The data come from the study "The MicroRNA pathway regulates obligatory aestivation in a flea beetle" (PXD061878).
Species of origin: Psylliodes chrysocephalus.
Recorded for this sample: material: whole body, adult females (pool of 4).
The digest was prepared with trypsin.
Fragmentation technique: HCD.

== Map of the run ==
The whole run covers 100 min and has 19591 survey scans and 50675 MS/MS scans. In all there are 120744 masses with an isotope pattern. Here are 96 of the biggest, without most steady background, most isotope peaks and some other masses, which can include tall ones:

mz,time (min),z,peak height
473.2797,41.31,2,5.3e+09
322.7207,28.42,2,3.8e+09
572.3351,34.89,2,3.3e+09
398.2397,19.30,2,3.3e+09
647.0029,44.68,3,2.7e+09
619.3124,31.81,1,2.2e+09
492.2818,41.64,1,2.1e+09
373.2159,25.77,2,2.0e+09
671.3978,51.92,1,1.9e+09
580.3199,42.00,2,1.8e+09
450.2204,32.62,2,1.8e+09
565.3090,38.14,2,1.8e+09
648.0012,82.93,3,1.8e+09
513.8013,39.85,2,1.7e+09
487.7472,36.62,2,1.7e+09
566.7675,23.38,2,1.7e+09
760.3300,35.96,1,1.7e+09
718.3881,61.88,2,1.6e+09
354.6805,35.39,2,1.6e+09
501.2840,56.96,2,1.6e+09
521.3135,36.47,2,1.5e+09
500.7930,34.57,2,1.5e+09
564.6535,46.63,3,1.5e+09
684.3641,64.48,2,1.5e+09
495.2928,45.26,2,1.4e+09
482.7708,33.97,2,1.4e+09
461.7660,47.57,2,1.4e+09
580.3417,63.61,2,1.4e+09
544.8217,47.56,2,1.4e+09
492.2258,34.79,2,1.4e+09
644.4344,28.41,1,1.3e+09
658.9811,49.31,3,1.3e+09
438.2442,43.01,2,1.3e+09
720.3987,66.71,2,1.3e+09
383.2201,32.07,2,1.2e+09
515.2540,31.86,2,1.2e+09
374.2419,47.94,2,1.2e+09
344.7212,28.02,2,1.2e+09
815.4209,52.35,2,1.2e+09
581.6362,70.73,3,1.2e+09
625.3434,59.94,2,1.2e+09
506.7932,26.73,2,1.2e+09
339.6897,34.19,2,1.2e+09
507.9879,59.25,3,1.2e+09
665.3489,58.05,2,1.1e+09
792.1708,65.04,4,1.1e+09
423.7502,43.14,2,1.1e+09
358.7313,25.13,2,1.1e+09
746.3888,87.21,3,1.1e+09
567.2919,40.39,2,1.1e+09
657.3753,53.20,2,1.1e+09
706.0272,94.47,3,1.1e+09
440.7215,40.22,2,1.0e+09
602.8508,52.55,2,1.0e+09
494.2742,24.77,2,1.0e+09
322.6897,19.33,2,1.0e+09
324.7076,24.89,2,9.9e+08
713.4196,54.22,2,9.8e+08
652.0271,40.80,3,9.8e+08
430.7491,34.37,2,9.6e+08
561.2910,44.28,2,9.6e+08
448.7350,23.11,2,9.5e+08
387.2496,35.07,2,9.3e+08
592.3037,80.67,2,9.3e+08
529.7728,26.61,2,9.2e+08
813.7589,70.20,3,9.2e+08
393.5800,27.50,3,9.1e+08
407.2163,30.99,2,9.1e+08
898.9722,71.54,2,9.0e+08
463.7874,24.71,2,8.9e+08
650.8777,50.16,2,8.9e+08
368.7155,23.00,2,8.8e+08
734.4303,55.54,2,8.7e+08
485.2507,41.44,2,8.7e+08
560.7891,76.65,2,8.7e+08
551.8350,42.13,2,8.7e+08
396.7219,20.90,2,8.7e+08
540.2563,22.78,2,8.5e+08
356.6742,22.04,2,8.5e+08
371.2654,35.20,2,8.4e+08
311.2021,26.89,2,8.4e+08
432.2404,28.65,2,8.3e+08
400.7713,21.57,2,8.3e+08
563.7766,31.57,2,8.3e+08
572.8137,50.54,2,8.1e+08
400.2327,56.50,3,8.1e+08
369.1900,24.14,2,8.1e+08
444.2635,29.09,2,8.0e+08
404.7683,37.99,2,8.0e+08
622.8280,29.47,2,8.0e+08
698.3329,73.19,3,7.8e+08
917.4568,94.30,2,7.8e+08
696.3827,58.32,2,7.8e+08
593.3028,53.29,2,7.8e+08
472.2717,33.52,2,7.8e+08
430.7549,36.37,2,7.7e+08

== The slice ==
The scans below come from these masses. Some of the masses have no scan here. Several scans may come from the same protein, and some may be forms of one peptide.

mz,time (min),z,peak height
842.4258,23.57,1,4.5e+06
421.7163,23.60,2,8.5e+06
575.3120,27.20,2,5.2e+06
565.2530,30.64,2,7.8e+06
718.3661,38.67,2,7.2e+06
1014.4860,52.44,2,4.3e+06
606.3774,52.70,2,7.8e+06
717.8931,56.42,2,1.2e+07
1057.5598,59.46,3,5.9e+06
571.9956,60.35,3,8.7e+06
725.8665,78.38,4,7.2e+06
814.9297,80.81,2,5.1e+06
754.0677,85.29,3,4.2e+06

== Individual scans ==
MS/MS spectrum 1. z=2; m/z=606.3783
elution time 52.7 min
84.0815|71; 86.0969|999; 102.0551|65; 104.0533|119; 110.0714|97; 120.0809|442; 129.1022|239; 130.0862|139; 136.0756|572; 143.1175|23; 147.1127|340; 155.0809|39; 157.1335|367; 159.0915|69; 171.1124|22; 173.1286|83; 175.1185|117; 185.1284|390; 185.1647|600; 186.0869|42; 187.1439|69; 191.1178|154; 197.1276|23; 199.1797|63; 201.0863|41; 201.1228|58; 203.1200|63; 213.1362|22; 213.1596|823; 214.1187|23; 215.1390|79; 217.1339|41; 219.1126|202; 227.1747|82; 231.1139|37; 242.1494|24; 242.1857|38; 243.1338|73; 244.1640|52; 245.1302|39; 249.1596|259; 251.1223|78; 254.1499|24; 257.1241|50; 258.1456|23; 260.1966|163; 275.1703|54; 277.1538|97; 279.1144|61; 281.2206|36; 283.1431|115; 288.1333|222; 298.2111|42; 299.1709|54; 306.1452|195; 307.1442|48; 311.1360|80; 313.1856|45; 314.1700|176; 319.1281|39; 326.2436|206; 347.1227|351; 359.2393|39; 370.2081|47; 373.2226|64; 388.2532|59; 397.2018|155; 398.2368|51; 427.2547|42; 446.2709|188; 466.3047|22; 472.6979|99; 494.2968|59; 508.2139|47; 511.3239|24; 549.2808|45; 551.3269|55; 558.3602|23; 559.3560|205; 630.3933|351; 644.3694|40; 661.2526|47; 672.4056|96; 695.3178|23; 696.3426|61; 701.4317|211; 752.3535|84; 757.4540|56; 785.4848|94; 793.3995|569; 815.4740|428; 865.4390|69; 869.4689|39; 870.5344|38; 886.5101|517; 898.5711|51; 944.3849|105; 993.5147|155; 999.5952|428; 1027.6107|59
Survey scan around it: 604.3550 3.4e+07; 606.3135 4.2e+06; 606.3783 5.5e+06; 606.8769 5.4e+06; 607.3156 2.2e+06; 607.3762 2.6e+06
Annotation:
175.1185 → y(1)+ +R
359.2393 → y(3)+ +AL
446.2709 → y(4)+ +S
559.3560 → y(5)+ +I
630.3933 → y(6)+ +A
701.4317 → y(7)+ +A
815.4740 → y(8)+ +N
886.5101 → y(9)+ +A
999.5952 → y(10)+ +L
213.1596 → b(2)+ +VL
326.2436 → b(3)+ +L
511.3239 → b(5)+ +AN
494.2968 → b(5)-NH3+
185.1647 → a(2)+
257.1241 → internal ANA
298.2111 → internal LLA
299.1709 → internal LAN
370.2081 → internal LANA
86.0969 → Imm-L/I
Proposed peptide: VLLANAAISALR
ID confidence: 0.99
Alternatives: none found
Likely interfering peptide: LAEIINAVIQK/2 at m/z 606.37, with y(1)+ 147.1127, b(2)+ 185.1284, y(2)+ 275.1703, b(3)+ 314.1700, y(3)+ 388.2532, b(4)+ 427.2547, y(5)+ 558.3602, y(6)+ 672.4056, y(7)+ 785.4848, y(8)+ 898.5711, y(9)+ 1027.6107

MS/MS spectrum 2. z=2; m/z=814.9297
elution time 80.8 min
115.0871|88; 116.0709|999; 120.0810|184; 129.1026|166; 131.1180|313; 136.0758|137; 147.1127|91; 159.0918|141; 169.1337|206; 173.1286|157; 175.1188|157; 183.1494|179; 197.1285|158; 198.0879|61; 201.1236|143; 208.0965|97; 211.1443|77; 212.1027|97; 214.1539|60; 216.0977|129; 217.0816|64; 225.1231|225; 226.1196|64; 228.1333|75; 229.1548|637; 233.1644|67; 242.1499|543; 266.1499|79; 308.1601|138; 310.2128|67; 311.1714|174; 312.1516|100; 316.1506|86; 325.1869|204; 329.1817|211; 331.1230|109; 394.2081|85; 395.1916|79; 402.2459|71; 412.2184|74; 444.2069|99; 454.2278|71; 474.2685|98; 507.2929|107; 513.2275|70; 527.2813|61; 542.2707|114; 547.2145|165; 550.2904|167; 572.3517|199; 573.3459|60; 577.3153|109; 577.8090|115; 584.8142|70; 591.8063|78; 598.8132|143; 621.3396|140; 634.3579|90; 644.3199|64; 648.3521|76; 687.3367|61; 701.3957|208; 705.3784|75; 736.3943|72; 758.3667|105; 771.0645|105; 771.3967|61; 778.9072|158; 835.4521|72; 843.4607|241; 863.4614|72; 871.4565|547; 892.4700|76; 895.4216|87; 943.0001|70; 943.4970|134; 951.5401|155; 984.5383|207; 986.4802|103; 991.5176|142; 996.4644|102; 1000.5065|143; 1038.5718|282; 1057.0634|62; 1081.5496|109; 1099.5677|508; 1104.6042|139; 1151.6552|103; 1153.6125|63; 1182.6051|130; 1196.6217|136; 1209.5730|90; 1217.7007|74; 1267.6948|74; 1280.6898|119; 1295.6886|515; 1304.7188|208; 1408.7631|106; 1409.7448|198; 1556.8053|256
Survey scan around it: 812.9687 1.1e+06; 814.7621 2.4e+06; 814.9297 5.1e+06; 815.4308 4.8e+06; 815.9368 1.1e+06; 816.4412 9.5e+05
Annotation: none
Proposed peptide: unassigned

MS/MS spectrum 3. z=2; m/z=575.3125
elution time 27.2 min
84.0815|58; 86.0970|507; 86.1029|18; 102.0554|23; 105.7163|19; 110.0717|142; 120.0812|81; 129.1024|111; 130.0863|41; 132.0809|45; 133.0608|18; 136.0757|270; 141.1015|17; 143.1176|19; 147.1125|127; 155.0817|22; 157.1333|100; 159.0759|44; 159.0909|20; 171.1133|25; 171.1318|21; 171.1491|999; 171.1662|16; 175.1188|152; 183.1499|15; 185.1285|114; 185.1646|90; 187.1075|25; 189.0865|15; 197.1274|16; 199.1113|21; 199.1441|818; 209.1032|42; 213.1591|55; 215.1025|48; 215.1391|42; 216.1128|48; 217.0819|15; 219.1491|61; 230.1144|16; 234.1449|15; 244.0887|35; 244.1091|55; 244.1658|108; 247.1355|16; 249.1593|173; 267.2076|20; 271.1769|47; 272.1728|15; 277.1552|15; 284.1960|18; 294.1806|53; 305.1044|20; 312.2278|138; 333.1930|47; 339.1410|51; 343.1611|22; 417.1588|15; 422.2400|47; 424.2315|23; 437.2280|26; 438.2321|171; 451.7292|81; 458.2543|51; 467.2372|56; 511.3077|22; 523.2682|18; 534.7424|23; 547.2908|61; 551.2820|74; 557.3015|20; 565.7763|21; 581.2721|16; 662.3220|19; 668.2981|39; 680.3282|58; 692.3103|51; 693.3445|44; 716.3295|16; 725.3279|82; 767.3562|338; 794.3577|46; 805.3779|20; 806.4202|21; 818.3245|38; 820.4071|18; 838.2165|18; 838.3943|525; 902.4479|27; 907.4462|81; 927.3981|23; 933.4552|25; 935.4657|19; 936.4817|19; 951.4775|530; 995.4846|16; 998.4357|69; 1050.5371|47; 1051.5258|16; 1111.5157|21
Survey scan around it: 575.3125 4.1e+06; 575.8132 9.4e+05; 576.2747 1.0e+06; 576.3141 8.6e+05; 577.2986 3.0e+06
Annotation:
147.1125 → y(1)+ +K
294.1806 → y(2)+ +F
422.2400 → y(3)+ +Q
551.2820 → y(4)+ +E
680.3282 → y(5)+ +E
767.3562 → y(6)+ +S
838.3943 → y(7)+ +A
951.4775 → y(8)+ +I
1050.5371 → y(9)+ +V
199.1441 → b(2)+ +VV
312.2278 → b(3)+ +I
129.1024 → y(1)-H2O+
130.0863 → y(1)-NH3+
277.1552 → y(2)-NH3+
467.2372 → y(8)-H2O++
171.1491 → a(2)+
157.1333 → internal IA-CO
159.0759 → internal AS
185.1285 → internal IA
185.1646 → internal VI-CO
189.0865 → internal SE-CO
213.1591 → internal VI
217.0819 → internal SE
284.1960 → internal VIA
417.1588 → internal ASEE
84.0815 → Imm-K-NH3
86.0970 → Imm-L/I
102.0554 → Imm-E
120.0812 → Imm-F
Proposed peptide: VVIASEEQFK
ID confidence: 0.99
Alternatives: none found

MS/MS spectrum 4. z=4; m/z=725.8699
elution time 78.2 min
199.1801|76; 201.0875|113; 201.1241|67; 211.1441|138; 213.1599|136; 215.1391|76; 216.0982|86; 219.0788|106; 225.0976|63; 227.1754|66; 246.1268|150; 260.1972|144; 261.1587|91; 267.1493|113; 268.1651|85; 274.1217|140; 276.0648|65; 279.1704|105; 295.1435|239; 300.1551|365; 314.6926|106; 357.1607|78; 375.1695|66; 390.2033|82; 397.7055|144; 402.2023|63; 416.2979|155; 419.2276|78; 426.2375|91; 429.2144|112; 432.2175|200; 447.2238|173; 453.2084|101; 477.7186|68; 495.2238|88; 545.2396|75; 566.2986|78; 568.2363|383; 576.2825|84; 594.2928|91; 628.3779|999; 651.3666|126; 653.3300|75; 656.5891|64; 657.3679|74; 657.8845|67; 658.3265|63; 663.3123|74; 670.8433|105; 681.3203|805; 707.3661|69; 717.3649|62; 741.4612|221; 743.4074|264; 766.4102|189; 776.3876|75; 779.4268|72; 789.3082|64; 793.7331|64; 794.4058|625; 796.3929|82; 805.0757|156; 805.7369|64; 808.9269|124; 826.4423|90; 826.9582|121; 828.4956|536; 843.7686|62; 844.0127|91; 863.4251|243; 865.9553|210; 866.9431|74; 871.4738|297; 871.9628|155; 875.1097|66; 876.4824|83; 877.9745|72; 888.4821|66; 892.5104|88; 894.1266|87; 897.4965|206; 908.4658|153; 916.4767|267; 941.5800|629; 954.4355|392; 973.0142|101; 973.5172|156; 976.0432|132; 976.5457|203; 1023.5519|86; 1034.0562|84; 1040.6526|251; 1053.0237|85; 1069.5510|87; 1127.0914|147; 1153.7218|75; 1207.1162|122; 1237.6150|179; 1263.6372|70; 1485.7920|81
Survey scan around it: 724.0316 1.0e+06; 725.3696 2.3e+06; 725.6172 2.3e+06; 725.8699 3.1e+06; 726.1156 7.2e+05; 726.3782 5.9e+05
Annotation:
416.2979 → y(3)+ +LKR
628.3779 → y(5)+ +PD
314.6926 → y(5)++
741.4612 → y(6)+ +I
828.4956 → y(7)+ +S
941.5800 → y(8)+ +L
1040.6526 → y(9)+ +V
1153.7218 → y(10)+ +L
1485.7920 → y(13)+ +GDC(+57.02)
743.4074 → y(13)++
808.9269 → y(14)++ +M
865.9553 → y(15)++ +N
916.4767 → y(16)++ +T
973.0142 → y(17)++ +L
1053.0237 → y(18)++ +C(+57.02)
225.0976 → b(2)+ +HS
453.2084 → b(4)+ +EV
568.2363 → b(5)+ +D
681.3203 → b(6)+ +L
794.4058 → b(7)+ +L
397.7055 → b(7)++
954.4355 → b(8)+ +C(+57.02)
477.7186 → b(8)++
663.3123 → b(6)-H2O+
776.3876 → b(7)-H2O+
653.3300 → a(6)+
766.4102 → a(7)+
199.1801 → internal LL-CO
201.1241 → internal LS
211.1441 → internal IP
213.1599 → internal LV
215.1391 → internal LT
216.0982 → internal TN
227.1754 → internal LL
246.1268 → internal LC(+57.02)-CO
274.1217 → internal LC(+57.02)
276.0648 → internal DC(+57.02)
357.1607 → internal C(+57.02)LT-H2O
375.1695 → internal C(+57.02)LT
973.5172 → y(17)++ isotope
Proposed peptide: HSEVDLLC(+57.02)LTNMGDC(+57.02)LVLSIPDLKR isolated at M+2
ID confidence: 0.99
Alternatives: none found

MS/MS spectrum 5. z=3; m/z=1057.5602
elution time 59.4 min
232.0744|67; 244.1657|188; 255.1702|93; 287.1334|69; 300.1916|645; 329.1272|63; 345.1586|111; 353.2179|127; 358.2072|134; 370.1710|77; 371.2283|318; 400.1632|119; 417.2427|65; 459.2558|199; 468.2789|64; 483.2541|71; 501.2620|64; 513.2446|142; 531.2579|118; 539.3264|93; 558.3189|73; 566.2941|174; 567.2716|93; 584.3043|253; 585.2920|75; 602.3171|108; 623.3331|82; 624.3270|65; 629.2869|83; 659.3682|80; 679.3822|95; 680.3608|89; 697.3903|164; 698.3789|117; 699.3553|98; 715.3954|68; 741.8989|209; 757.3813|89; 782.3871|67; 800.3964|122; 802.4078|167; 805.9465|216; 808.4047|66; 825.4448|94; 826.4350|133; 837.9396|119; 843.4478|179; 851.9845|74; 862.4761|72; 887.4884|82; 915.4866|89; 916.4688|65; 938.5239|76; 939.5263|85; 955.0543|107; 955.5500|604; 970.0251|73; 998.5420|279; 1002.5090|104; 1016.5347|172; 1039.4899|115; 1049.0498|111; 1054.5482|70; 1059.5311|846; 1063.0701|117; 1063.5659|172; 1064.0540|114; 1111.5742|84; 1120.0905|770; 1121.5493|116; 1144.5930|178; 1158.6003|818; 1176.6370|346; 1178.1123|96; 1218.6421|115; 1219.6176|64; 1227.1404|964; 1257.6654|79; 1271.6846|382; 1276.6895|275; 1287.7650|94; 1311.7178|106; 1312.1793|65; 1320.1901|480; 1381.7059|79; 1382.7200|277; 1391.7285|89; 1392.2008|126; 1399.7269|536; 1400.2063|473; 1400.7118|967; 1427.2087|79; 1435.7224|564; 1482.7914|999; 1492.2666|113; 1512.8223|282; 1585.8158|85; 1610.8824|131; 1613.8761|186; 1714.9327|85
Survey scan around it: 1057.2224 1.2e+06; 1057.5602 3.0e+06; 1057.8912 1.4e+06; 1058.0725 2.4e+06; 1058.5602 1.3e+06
Annotation:
417.2427 → y(3)+ +IER
802.4078 → y(6)+ +QQE
915.4866 → y(7)+ +I
1016.5347 → y(8)+ +T
1144.5930 → y(9)+ +Q
1257.6654 → y(10)+ +I
1482.7914 → y(12)+ +PQ
741.8989 → y(12)++
1610.8824 → y(13)+ +K
805.9465 → y(13)++
862.4761 → y(14)++ +L
970.0251 → y(16)++ +SQ
998.5420 → y(17)++ +G
1063.0701 → y(18)++ +E
1120.0905 → y(19)++ +N
1176.6370 → y(20)++ +I
1227.1404 → y(21)++ +T
1276.6895 → y(22)++ +V
1320.1901 → y(23)++ +S
1400.2063 → y(24)++ +C(+57.02)
1435.7224 → y(25)++ +A
1492.2666 → y(26)++ +I
300.1916 → b(3)+ +SVI
371.2283 → b(4)+ +A
531.2579 → b(5)+ +C(+57.02)
287.1334 → y(2)-NH3+
1054.5482 → y(18)-NH3++
1111.5742 → y(19)-NH3++
1218.6421 → y(21)-NH3++
1391.7285 → y(24)-NH3++
1427.2087 → y(25)-NH3++
353.2179 → b(4)-H2O+
513.2446 → b(5)-H2O+
699.3553 → b(7)-H2O+
800.3964 → b(8)-H2O+
232.0744 → internal AC(+57.02)
345.1586 → internal IAC(+57.02)
1063.5659 → y(18)++ isotope
1400.7118 → y(24)++ isotope
Proposed peptide: SVIAC(+57.02)SVTINEGSQLKPQIQTIQQEIER isolated at M+1
ID confidence: 0.99
Alternatives: none found

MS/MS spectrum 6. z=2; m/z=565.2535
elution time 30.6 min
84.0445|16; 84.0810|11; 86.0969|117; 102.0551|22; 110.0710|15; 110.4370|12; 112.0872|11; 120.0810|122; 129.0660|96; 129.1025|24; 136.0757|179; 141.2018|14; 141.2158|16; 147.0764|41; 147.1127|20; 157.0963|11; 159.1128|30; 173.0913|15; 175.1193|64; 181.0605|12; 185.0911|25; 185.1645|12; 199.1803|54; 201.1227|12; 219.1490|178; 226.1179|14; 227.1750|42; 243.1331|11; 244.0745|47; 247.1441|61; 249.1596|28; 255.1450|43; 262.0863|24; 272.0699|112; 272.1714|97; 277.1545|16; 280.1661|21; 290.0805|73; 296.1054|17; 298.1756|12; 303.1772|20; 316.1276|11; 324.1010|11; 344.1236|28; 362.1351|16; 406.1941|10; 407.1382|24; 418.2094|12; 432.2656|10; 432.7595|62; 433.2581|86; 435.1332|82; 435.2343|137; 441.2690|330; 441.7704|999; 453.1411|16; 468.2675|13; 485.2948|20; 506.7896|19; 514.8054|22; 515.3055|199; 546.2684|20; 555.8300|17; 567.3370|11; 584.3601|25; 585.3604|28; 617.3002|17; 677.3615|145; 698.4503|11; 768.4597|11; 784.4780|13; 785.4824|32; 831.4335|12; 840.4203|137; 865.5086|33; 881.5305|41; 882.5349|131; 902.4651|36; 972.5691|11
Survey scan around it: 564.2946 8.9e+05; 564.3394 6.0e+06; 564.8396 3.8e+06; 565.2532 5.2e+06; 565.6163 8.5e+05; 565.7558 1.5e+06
Annotation:
175.1193 → y(1)+ +R
272.1714 → y(2)+ +P
435.2343 → y(3)+ +Y
677.3615 → y(5)+ +LE
840.4203 → y(6)+ +Y
290.0805 → b(2)+ +EC(+57.02)
453.1411 → b(3)+ +Y
255.1450 → y(2)-NH3+
418.2094 → y(3)-NH3+
546.2684 → y(4)-H2O+
272.0699 → b(2)-H2O+
435.1332 → b(3)-H2O+
102.0551 → a(1)+
262.0863 → a(2)+
406.1941 → internal YLE
84.0445 → Imm-E-H2O
86.0969 → Imm-L/I
112.0872 → Imm-R-NH3
136.0757 → Imm-Y
Proposed peptide: EC(+57.02)YLEYPR
ID confidence: 0.98
Alternatives: none found

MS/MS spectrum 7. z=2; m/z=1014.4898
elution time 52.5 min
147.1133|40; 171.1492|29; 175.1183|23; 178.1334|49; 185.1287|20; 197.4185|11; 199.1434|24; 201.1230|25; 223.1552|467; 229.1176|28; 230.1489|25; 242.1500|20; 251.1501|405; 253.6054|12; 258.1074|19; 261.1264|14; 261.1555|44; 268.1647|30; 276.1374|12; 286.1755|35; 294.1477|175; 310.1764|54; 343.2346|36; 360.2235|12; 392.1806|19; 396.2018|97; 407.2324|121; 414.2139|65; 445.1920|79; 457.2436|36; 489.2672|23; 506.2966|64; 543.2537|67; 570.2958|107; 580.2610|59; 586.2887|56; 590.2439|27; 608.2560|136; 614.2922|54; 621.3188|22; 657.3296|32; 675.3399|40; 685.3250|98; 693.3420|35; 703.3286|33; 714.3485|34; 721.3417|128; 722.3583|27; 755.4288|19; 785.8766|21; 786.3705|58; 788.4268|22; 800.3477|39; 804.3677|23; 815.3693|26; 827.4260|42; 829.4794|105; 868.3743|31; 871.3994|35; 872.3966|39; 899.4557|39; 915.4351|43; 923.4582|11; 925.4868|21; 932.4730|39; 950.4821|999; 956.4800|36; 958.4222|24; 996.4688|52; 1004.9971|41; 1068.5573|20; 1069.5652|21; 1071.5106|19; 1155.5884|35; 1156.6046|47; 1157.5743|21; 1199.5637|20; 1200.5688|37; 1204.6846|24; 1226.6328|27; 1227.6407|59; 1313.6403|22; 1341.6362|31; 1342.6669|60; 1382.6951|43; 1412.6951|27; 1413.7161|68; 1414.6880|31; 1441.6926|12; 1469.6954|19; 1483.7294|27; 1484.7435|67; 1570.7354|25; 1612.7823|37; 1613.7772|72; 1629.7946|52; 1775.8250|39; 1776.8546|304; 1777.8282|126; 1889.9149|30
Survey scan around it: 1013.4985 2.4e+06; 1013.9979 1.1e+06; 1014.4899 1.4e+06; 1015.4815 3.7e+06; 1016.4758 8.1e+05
Annotation:
147.1133 → y(1)+ +K
261.1555 → y(2)+ +N
360.2235 → y(3)+ +V
489.2672 → y(4)+ +E
675.3399 → y(5)+ +W
788.4268 → y(6)+ +L
925.4868 → y(7)+ +H
1469.6954 → y(12)+
815.3693 → y(13)++ +C(+57.02)
915.4351 → y(15)++ +SL
199.1434 → b(2)+ +VV
286.1755 → b(3)+ +S
657.3296 → y(5)-H2O+
268.1647 → b(3)-H2O+
171.1492 → a(2)+
Proposed peptide: VVSLC(+57.02)DDNSLHLWEVNK
ID confidence: 0.90
Alternatives: none found

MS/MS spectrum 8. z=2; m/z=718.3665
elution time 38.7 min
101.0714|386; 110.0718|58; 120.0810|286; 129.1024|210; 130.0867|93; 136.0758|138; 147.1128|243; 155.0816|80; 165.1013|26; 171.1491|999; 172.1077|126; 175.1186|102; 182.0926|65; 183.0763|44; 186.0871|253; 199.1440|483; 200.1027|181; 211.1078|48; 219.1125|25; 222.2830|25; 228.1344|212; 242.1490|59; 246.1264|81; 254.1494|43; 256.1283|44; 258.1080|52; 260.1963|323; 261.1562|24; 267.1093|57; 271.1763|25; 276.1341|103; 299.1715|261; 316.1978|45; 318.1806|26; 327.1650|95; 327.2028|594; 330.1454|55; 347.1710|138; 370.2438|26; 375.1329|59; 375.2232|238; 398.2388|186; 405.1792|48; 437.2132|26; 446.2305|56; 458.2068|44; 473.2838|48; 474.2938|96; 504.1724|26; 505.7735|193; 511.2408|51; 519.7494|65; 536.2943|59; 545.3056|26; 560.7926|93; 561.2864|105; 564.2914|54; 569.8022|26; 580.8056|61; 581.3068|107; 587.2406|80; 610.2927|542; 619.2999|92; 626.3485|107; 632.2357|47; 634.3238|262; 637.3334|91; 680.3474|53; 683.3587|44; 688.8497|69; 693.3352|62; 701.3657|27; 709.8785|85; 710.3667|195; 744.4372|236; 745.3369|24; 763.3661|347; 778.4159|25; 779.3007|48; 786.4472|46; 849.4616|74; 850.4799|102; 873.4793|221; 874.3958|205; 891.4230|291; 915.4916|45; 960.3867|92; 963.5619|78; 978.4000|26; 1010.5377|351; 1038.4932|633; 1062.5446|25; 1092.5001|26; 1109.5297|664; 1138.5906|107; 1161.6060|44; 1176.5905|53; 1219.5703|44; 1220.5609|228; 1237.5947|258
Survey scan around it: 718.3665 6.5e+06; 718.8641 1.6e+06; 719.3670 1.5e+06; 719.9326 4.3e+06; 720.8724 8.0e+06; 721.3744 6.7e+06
Annotation:
147.1128 → y(1)+ +K
260.1963 → y(2)+ +L
375.2232 → y(3)+ +D
474.2938 → y(4)+ +V
634.3238 → y(5)+ +C(+57.02)
763.3661 → y(6)+ +E
891.4230 → y(7)+ +Q
1038.4932 → y(8)+ +F
519.7494 → y(8)++
1109.5297 → y(9)+ +A
1237.5947 → y(10)+ +Q
619.2999 → y(10)++
199.1440 → b(2)+ +VV
327.2028 → b(3)+ +Q
398.2388 → b(4)+ +A
545.3056 → b(5)+ +F
129.1024 → y(1)-H2O+
130.0867 → y(1)-NH3+
874.3958 → y(7)-NH3+
437.2132 → y(7)-H2O++
511.2408 → y(8)-NH3++
1092.5001 → y(9)-NH3+
1219.5703 → y(10)-H2O+
1220.5609 → y(10)-NH3+
610.2927 → y(10)-H2O++
171.1491 → a(2)+
370.2438 → a(4)+
172.1077 → internal QA-CO
200.1027 → internal QA
219.1125 → internal AF
228.1344 → internal VQ
258.1080 → internal QE
276.1341 → internal FQ
299.1715 → internal VQA
347.1710 → internal QAF
375.1329 → internal C(+57.02)VD
405.1792 → internal FQE
504.1724 → internal EC(+57.02)VD
101.0714 → Imm-Q
120.0810 → Imm-F
Proposed peptide: VVQAFQEC(+57.02)VDLK
ID confidence: 0.99
Alternatives: none found

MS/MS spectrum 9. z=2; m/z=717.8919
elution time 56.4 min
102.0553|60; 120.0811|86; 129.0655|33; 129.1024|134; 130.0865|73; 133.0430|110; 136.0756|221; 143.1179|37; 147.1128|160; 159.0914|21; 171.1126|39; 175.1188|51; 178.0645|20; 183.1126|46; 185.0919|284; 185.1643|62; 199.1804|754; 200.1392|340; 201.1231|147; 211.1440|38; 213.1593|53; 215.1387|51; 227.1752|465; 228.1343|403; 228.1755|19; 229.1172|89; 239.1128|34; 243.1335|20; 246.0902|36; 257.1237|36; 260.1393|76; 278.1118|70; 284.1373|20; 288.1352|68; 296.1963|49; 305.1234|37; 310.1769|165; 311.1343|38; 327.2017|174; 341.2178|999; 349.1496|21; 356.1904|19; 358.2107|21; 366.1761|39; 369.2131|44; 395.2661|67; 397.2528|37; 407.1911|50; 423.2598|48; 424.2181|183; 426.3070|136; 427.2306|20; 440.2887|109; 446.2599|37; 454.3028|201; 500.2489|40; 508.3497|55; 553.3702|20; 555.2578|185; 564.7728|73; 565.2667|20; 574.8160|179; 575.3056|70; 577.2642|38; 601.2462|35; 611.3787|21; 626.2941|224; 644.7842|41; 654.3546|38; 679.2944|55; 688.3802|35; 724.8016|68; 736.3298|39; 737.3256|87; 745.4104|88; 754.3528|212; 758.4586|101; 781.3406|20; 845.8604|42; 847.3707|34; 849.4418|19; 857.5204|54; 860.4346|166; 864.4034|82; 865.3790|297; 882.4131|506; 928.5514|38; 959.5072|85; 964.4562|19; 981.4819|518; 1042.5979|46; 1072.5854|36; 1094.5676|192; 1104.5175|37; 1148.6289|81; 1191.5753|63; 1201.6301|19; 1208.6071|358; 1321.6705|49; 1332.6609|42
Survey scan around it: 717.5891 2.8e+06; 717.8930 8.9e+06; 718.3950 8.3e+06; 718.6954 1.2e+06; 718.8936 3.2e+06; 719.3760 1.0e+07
Annotation:
147.1128 → y(1)+ +K
310.1769 → y(2)+ +Y
424.2181 → y(3)+ +N
555.2578 → y(4)+ +M
626.2941 → y(5)+ +A
754.3528 → y(6)+ +Q
882.4131 → y(7)+ +Q
981.4819 → y(8)+ +V
1094.5676 → y(9)+ +L
1208.6071 → y(10)+ +N
227.1752 → b(2)+ +IL
341.2178 → b(3)+ +N
454.3028 → b(4)+ +L
553.3702 → b(5)+ +V
129.1024 → y(1)-H2O+
130.0865 → y(1)-NH3+
407.1911 → y(3)-NH3+
737.3256 → y(6)-NH3+
865.3790 → y(7)-NH3+
964.4562 → y(8)-NH3+
1191.5753 → y(10)-NH3+
199.1804 → a(2)+
426.3070 → a(4)+
185.1643 → internal LV-CO
200.1392 → internal LN-CO
213.1593 → internal LV
228.1343 → internal LN
246.0902 → internal MN
257.1237 → internal QQ
278.1118 → internal NY
327.2017 → internal NLV
356.1904 → internal VQQ
427.2306 → internal VQQA
440.2887 → internal LNLV
136.0756 → Imm-Y
Proposed peptide: ILNLVQQAMNYK
ID confidence: 0.99
Alternatives: none found

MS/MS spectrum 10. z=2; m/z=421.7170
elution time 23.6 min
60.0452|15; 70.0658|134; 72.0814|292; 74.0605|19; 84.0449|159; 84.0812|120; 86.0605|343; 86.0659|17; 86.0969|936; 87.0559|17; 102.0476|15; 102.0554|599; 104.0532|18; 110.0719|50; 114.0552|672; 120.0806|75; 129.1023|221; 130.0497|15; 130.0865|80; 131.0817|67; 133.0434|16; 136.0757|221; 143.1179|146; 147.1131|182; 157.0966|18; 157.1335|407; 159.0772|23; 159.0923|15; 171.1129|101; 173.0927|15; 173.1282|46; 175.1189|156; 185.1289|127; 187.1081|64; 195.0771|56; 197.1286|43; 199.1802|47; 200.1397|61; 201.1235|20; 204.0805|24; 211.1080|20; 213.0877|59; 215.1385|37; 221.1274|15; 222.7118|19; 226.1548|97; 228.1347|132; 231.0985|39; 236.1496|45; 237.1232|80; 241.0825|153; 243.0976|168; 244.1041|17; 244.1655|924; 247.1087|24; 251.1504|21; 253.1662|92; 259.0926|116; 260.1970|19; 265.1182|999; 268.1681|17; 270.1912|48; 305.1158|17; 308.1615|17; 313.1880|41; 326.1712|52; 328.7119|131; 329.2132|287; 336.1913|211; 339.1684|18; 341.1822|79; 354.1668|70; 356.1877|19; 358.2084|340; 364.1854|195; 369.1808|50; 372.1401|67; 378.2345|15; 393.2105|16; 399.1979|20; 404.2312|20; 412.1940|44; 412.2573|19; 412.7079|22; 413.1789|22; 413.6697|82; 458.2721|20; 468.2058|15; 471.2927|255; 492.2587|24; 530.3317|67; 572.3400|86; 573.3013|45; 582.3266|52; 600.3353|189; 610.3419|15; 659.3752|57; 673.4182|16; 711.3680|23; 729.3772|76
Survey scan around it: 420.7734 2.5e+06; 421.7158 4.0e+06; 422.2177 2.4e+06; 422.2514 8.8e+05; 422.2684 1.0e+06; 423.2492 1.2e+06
Annotation:
147.1131 → y(1)+ +K
244.1655 → y(2)+ +P
358.2084 → y(3)+ +N
471.2927 → y(4)+ +I
236.1496 → y(4)++
600.3353 → y(5)+ +E
729.3772 → y(6)+ +E
114.0552 → b(1)+ +(+42.01)-A
243.0976 → b(2)+ +E
372.1401 → b(3)+ +E
129.1023 → y(1)-H2O+
130.0865 → y(1)-NH3+
226.1548 → y(2)-H2O+
341.1822 → y(3)-NH3+
582.3266 → y(5)-H2O+
711.3680 → y(6)-H2O+
356.1877 → y(6)-H2O++
86.0605 → a(1)+
412.7079 → parent-H2O++
70.0658 → Imm-P
84.0449 → Imm-E-H2O
84.0812 → Imm-K-NH3
86.0969 → Imm-L/I
87.0559 → Imm-N
102.0554 → Imm-E
Proposed peptide: (+42.01)-AEEINPK
ID confidence: 0.99
Alternatives: none found

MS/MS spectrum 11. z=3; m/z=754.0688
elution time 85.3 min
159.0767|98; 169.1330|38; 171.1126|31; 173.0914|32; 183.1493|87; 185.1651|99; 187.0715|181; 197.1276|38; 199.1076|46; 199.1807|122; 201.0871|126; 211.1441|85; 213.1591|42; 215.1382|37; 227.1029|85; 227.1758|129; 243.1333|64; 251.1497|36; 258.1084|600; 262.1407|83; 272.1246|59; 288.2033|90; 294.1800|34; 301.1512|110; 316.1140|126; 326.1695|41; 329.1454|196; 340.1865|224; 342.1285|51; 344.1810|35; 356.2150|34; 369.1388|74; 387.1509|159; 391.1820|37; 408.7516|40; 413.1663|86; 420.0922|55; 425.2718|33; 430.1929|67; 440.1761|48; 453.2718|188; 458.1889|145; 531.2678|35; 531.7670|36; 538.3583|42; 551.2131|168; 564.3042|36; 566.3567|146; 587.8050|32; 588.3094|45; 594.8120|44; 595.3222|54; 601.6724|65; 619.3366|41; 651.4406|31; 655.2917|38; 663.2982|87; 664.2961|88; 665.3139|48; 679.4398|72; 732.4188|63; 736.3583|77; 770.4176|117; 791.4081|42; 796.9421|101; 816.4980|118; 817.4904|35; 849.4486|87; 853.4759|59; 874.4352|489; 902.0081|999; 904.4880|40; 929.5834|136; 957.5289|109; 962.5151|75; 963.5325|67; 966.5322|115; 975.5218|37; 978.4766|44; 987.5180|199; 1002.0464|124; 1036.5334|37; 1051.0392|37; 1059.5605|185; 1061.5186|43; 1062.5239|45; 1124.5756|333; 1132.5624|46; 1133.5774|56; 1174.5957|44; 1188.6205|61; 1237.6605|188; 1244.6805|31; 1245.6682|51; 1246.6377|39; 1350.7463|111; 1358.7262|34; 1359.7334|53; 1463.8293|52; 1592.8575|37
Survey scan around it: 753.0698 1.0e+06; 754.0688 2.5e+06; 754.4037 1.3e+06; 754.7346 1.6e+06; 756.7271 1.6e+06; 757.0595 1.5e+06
Annotation:
262.1407 → y(2)+ +DK
391.1820 → y(3)+ +E
551.2131 → y(4)+ +C(+57.02)
664.2961 → y(5)+ +L
874.4352 → y(7)+ +PL
987.5180 → y(8)+ +L
1124.5756 → y(9)+ +H
1237.6605 → y(10)+ +L
619.3366 → y(10)++
1350.7463 → y(11)+ +L
1463.8293 → y(12)+ +I
732.4188 → y(12)++
796.9421 → y(13)++ +E
853.4759 → y(14)++ +L
902.0081 → y(15)++ +P
966.5322 → y(16)++ +E
1002.0464 → y(17)++ +A
1059.5605 → y(18)++ +D
258.1084 → b(3)+ +AAD
329.1454 → b(4)+ +A
458.1889 → b(5)+ +E
957.5289 → y(16)-H2O++
1051.0392 → y(18)-NH3++
440.1761 → b(5)-H2O+
301.1512 → a(4)+
430.1929 → a(5)+
159.0767 → internal AD-CO
173.0914 → internal AE-CO
183.1493 → internal PL-CO
187.0715 → internal AD
199.1076 → internal EP-CO
199.1807 → internal IL-CO
201.0871 → internal AE
211.1441 → internal PL
215.1382 → internal LE-CO
227.1029 → internal EP
227.1758 → internal IL
243.1333 → internal LE
251.1497 → internal LH
316.1140 → internal DAE
340.1865 → internal EPL
356.2150 → internal LEI
387.1509 → internal ADAE
413.1663 → internal DAEP
453.2718 → internal PLEI
566.3567 → internal PLEIL
679.4398 → internal PLEILL
Proposed peptide: AADAEPLEILLHLPLLC(+57.02)EDK
ID confidence: 0.99
Alternatives: none found

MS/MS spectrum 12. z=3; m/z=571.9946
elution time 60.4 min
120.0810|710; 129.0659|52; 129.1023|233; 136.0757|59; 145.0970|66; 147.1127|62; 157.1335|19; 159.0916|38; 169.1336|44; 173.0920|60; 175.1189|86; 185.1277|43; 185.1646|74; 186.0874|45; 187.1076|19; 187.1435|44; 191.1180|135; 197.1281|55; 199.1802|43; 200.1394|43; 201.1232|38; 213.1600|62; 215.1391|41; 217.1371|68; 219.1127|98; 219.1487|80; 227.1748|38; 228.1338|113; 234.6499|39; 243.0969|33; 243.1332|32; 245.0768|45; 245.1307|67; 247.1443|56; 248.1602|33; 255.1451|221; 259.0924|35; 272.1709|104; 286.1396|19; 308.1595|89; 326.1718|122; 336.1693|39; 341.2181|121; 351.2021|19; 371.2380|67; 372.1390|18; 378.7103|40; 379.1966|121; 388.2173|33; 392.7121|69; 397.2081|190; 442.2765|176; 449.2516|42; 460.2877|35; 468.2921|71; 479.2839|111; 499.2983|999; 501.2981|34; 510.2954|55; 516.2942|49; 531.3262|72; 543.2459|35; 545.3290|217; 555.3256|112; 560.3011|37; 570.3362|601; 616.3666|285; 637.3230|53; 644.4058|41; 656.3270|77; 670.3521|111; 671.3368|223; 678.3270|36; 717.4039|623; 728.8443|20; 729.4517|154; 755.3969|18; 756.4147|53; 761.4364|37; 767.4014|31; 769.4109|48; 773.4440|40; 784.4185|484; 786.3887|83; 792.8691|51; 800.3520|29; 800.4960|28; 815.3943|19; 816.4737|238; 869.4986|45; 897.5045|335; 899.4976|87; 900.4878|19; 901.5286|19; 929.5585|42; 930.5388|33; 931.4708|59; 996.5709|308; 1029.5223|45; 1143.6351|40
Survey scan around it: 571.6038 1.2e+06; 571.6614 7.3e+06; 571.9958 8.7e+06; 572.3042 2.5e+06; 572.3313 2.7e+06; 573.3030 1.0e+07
Annotation:
175.1189 → y(1)+ +R
272.1709 → y(2)+ +P
442.2765 → y(4)+ +GL
499.2983 → y(5)+ +G
570.3362 → y(6)+ +A
717.4039 → y(7)+ +F
816.4737 → y(8)+ +V
929.5585 → y(9)+ +L
671.3368 → b(6)+
336.1693 → b(6)++
784.4185 → b(7)+ +L
392.7121 → b(7)++
897.5045 → b(8)+ +L
449.2516 → b(8)++
996.5709 → b(9)+ +V
1143.6351 → b(10)+ +F
255.1451 → y(2)-NH3+
397.2081 → b(4)-NH3+
767.4014 → b(7)-NH3+
129.0659 → internal AG
185.1646 → internal LV-CO
186.0874 → internal AGG
191.1180 → internal FA-CO
199.1802 → internal LL-CO
213.1600 → internal LV
219.1127 → internal FA
219.1487 → internal VF-CO
227.1748 → internal LL
228.1338 → internal GGL
245.0768 → internal DE
247.1443 → internal VF
286.1396 → internal LGD
120.0810 → Imm-F
Proposed peptide: KLGDEQLLVFAGGLPR isolated at M+1
ID confidence: 0.99
Alternatives: none found

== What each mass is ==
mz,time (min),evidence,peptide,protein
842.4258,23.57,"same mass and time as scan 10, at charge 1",(+42.01)-AEEINPK,Ribosomal protein eL8/eL30/eS12/Gadd45 domain-containing protein (A0A9P0C8V3)
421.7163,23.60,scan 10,(+42.01)-AEEINPK,Ribosomal protein eL8/eL30/eS12/Gadd45 domain-containing protein (A0A9P0C8V3)
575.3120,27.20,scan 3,VVIASEEQFK,Lethal giant larvae homologue 2 domain-containing protein (A0A9P0CJZ5)
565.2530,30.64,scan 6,EC(+57.02)YLEYPR,Uncharacterized protein (A0A9P0G9V1)
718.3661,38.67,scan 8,VVQAFQEC(+57.02)VDLK,Uncharacterized protein (A0A9P0G9V1)
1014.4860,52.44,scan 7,VVSLC(+57.02)DDNSLHLWEVNK,Lethal giant larvae homologue 2 domain-containing protein (A0A9P0CJZ5)
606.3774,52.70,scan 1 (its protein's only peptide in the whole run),VLLANAAISALR,Uncharacterized protein (A0A9P0CK48) (rests on one peptide)
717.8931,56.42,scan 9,ILNLVQQAMNYK,Ribosomal protein eL8/eL30/eS12/Gadd45 domain-containing protein (A0A9P0C8V3)
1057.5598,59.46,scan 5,SVIAC(+57.02)SVTINEGSQLKPQIQTIQQEIER isolated at M+1,Ribosomal protein eL8/eL30/eS12/Gadd45 domain-containing protein (A0A9P0C8V3)
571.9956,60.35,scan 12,KLGDEQLLVFAGGLPR isolated at M+1,Lethal giant larvae homologue 2 domain-containing protein (A0A9P0CJZ5)
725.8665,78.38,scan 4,HSEVDLLC(+57.02)LTNMGDC(+57.02)LVLSIPDLKR isolated at M+2,Lethal giant larvae homologue 2 domain-containing protein (A0A9P0CJZ5)
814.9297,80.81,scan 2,unknown,-
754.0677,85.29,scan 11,AADAEPLEILLHLPLLC(+57.02)EDK,Ribosomal protein eL8/eL30/eS12/Gadd45 domain-containing protein (A0A9P0C8V3)

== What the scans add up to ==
- Scans 3, 4, 7 and 12: 4 peptides of Lethal giant larvae homologue 2 domain-containing protein (PSYICH_LOCUS2195, A0A9P0CJZ5). These scans cover residues 91-107, 278-293, 821-830 and 870-894 of its 1074 residues.
- Scans 5, 9, 10 and 11: 4 peptides of Ribosomal protein eL8/eL30/eS12/Gadd45 domain-containing protein (PSYICH_LOCUS1040, A0A9P0C8V3). These scans cover residues 2-8, 21-32, 56-75 and 97-124 of its 127 residues.
- Scans 6 and 8: 2 peptides of Uncharacterized protein (PSYICH_LOCUS3220, A0A9P0G9V1). These scans cover residues 135-142 and 150-161 of its 170 residues.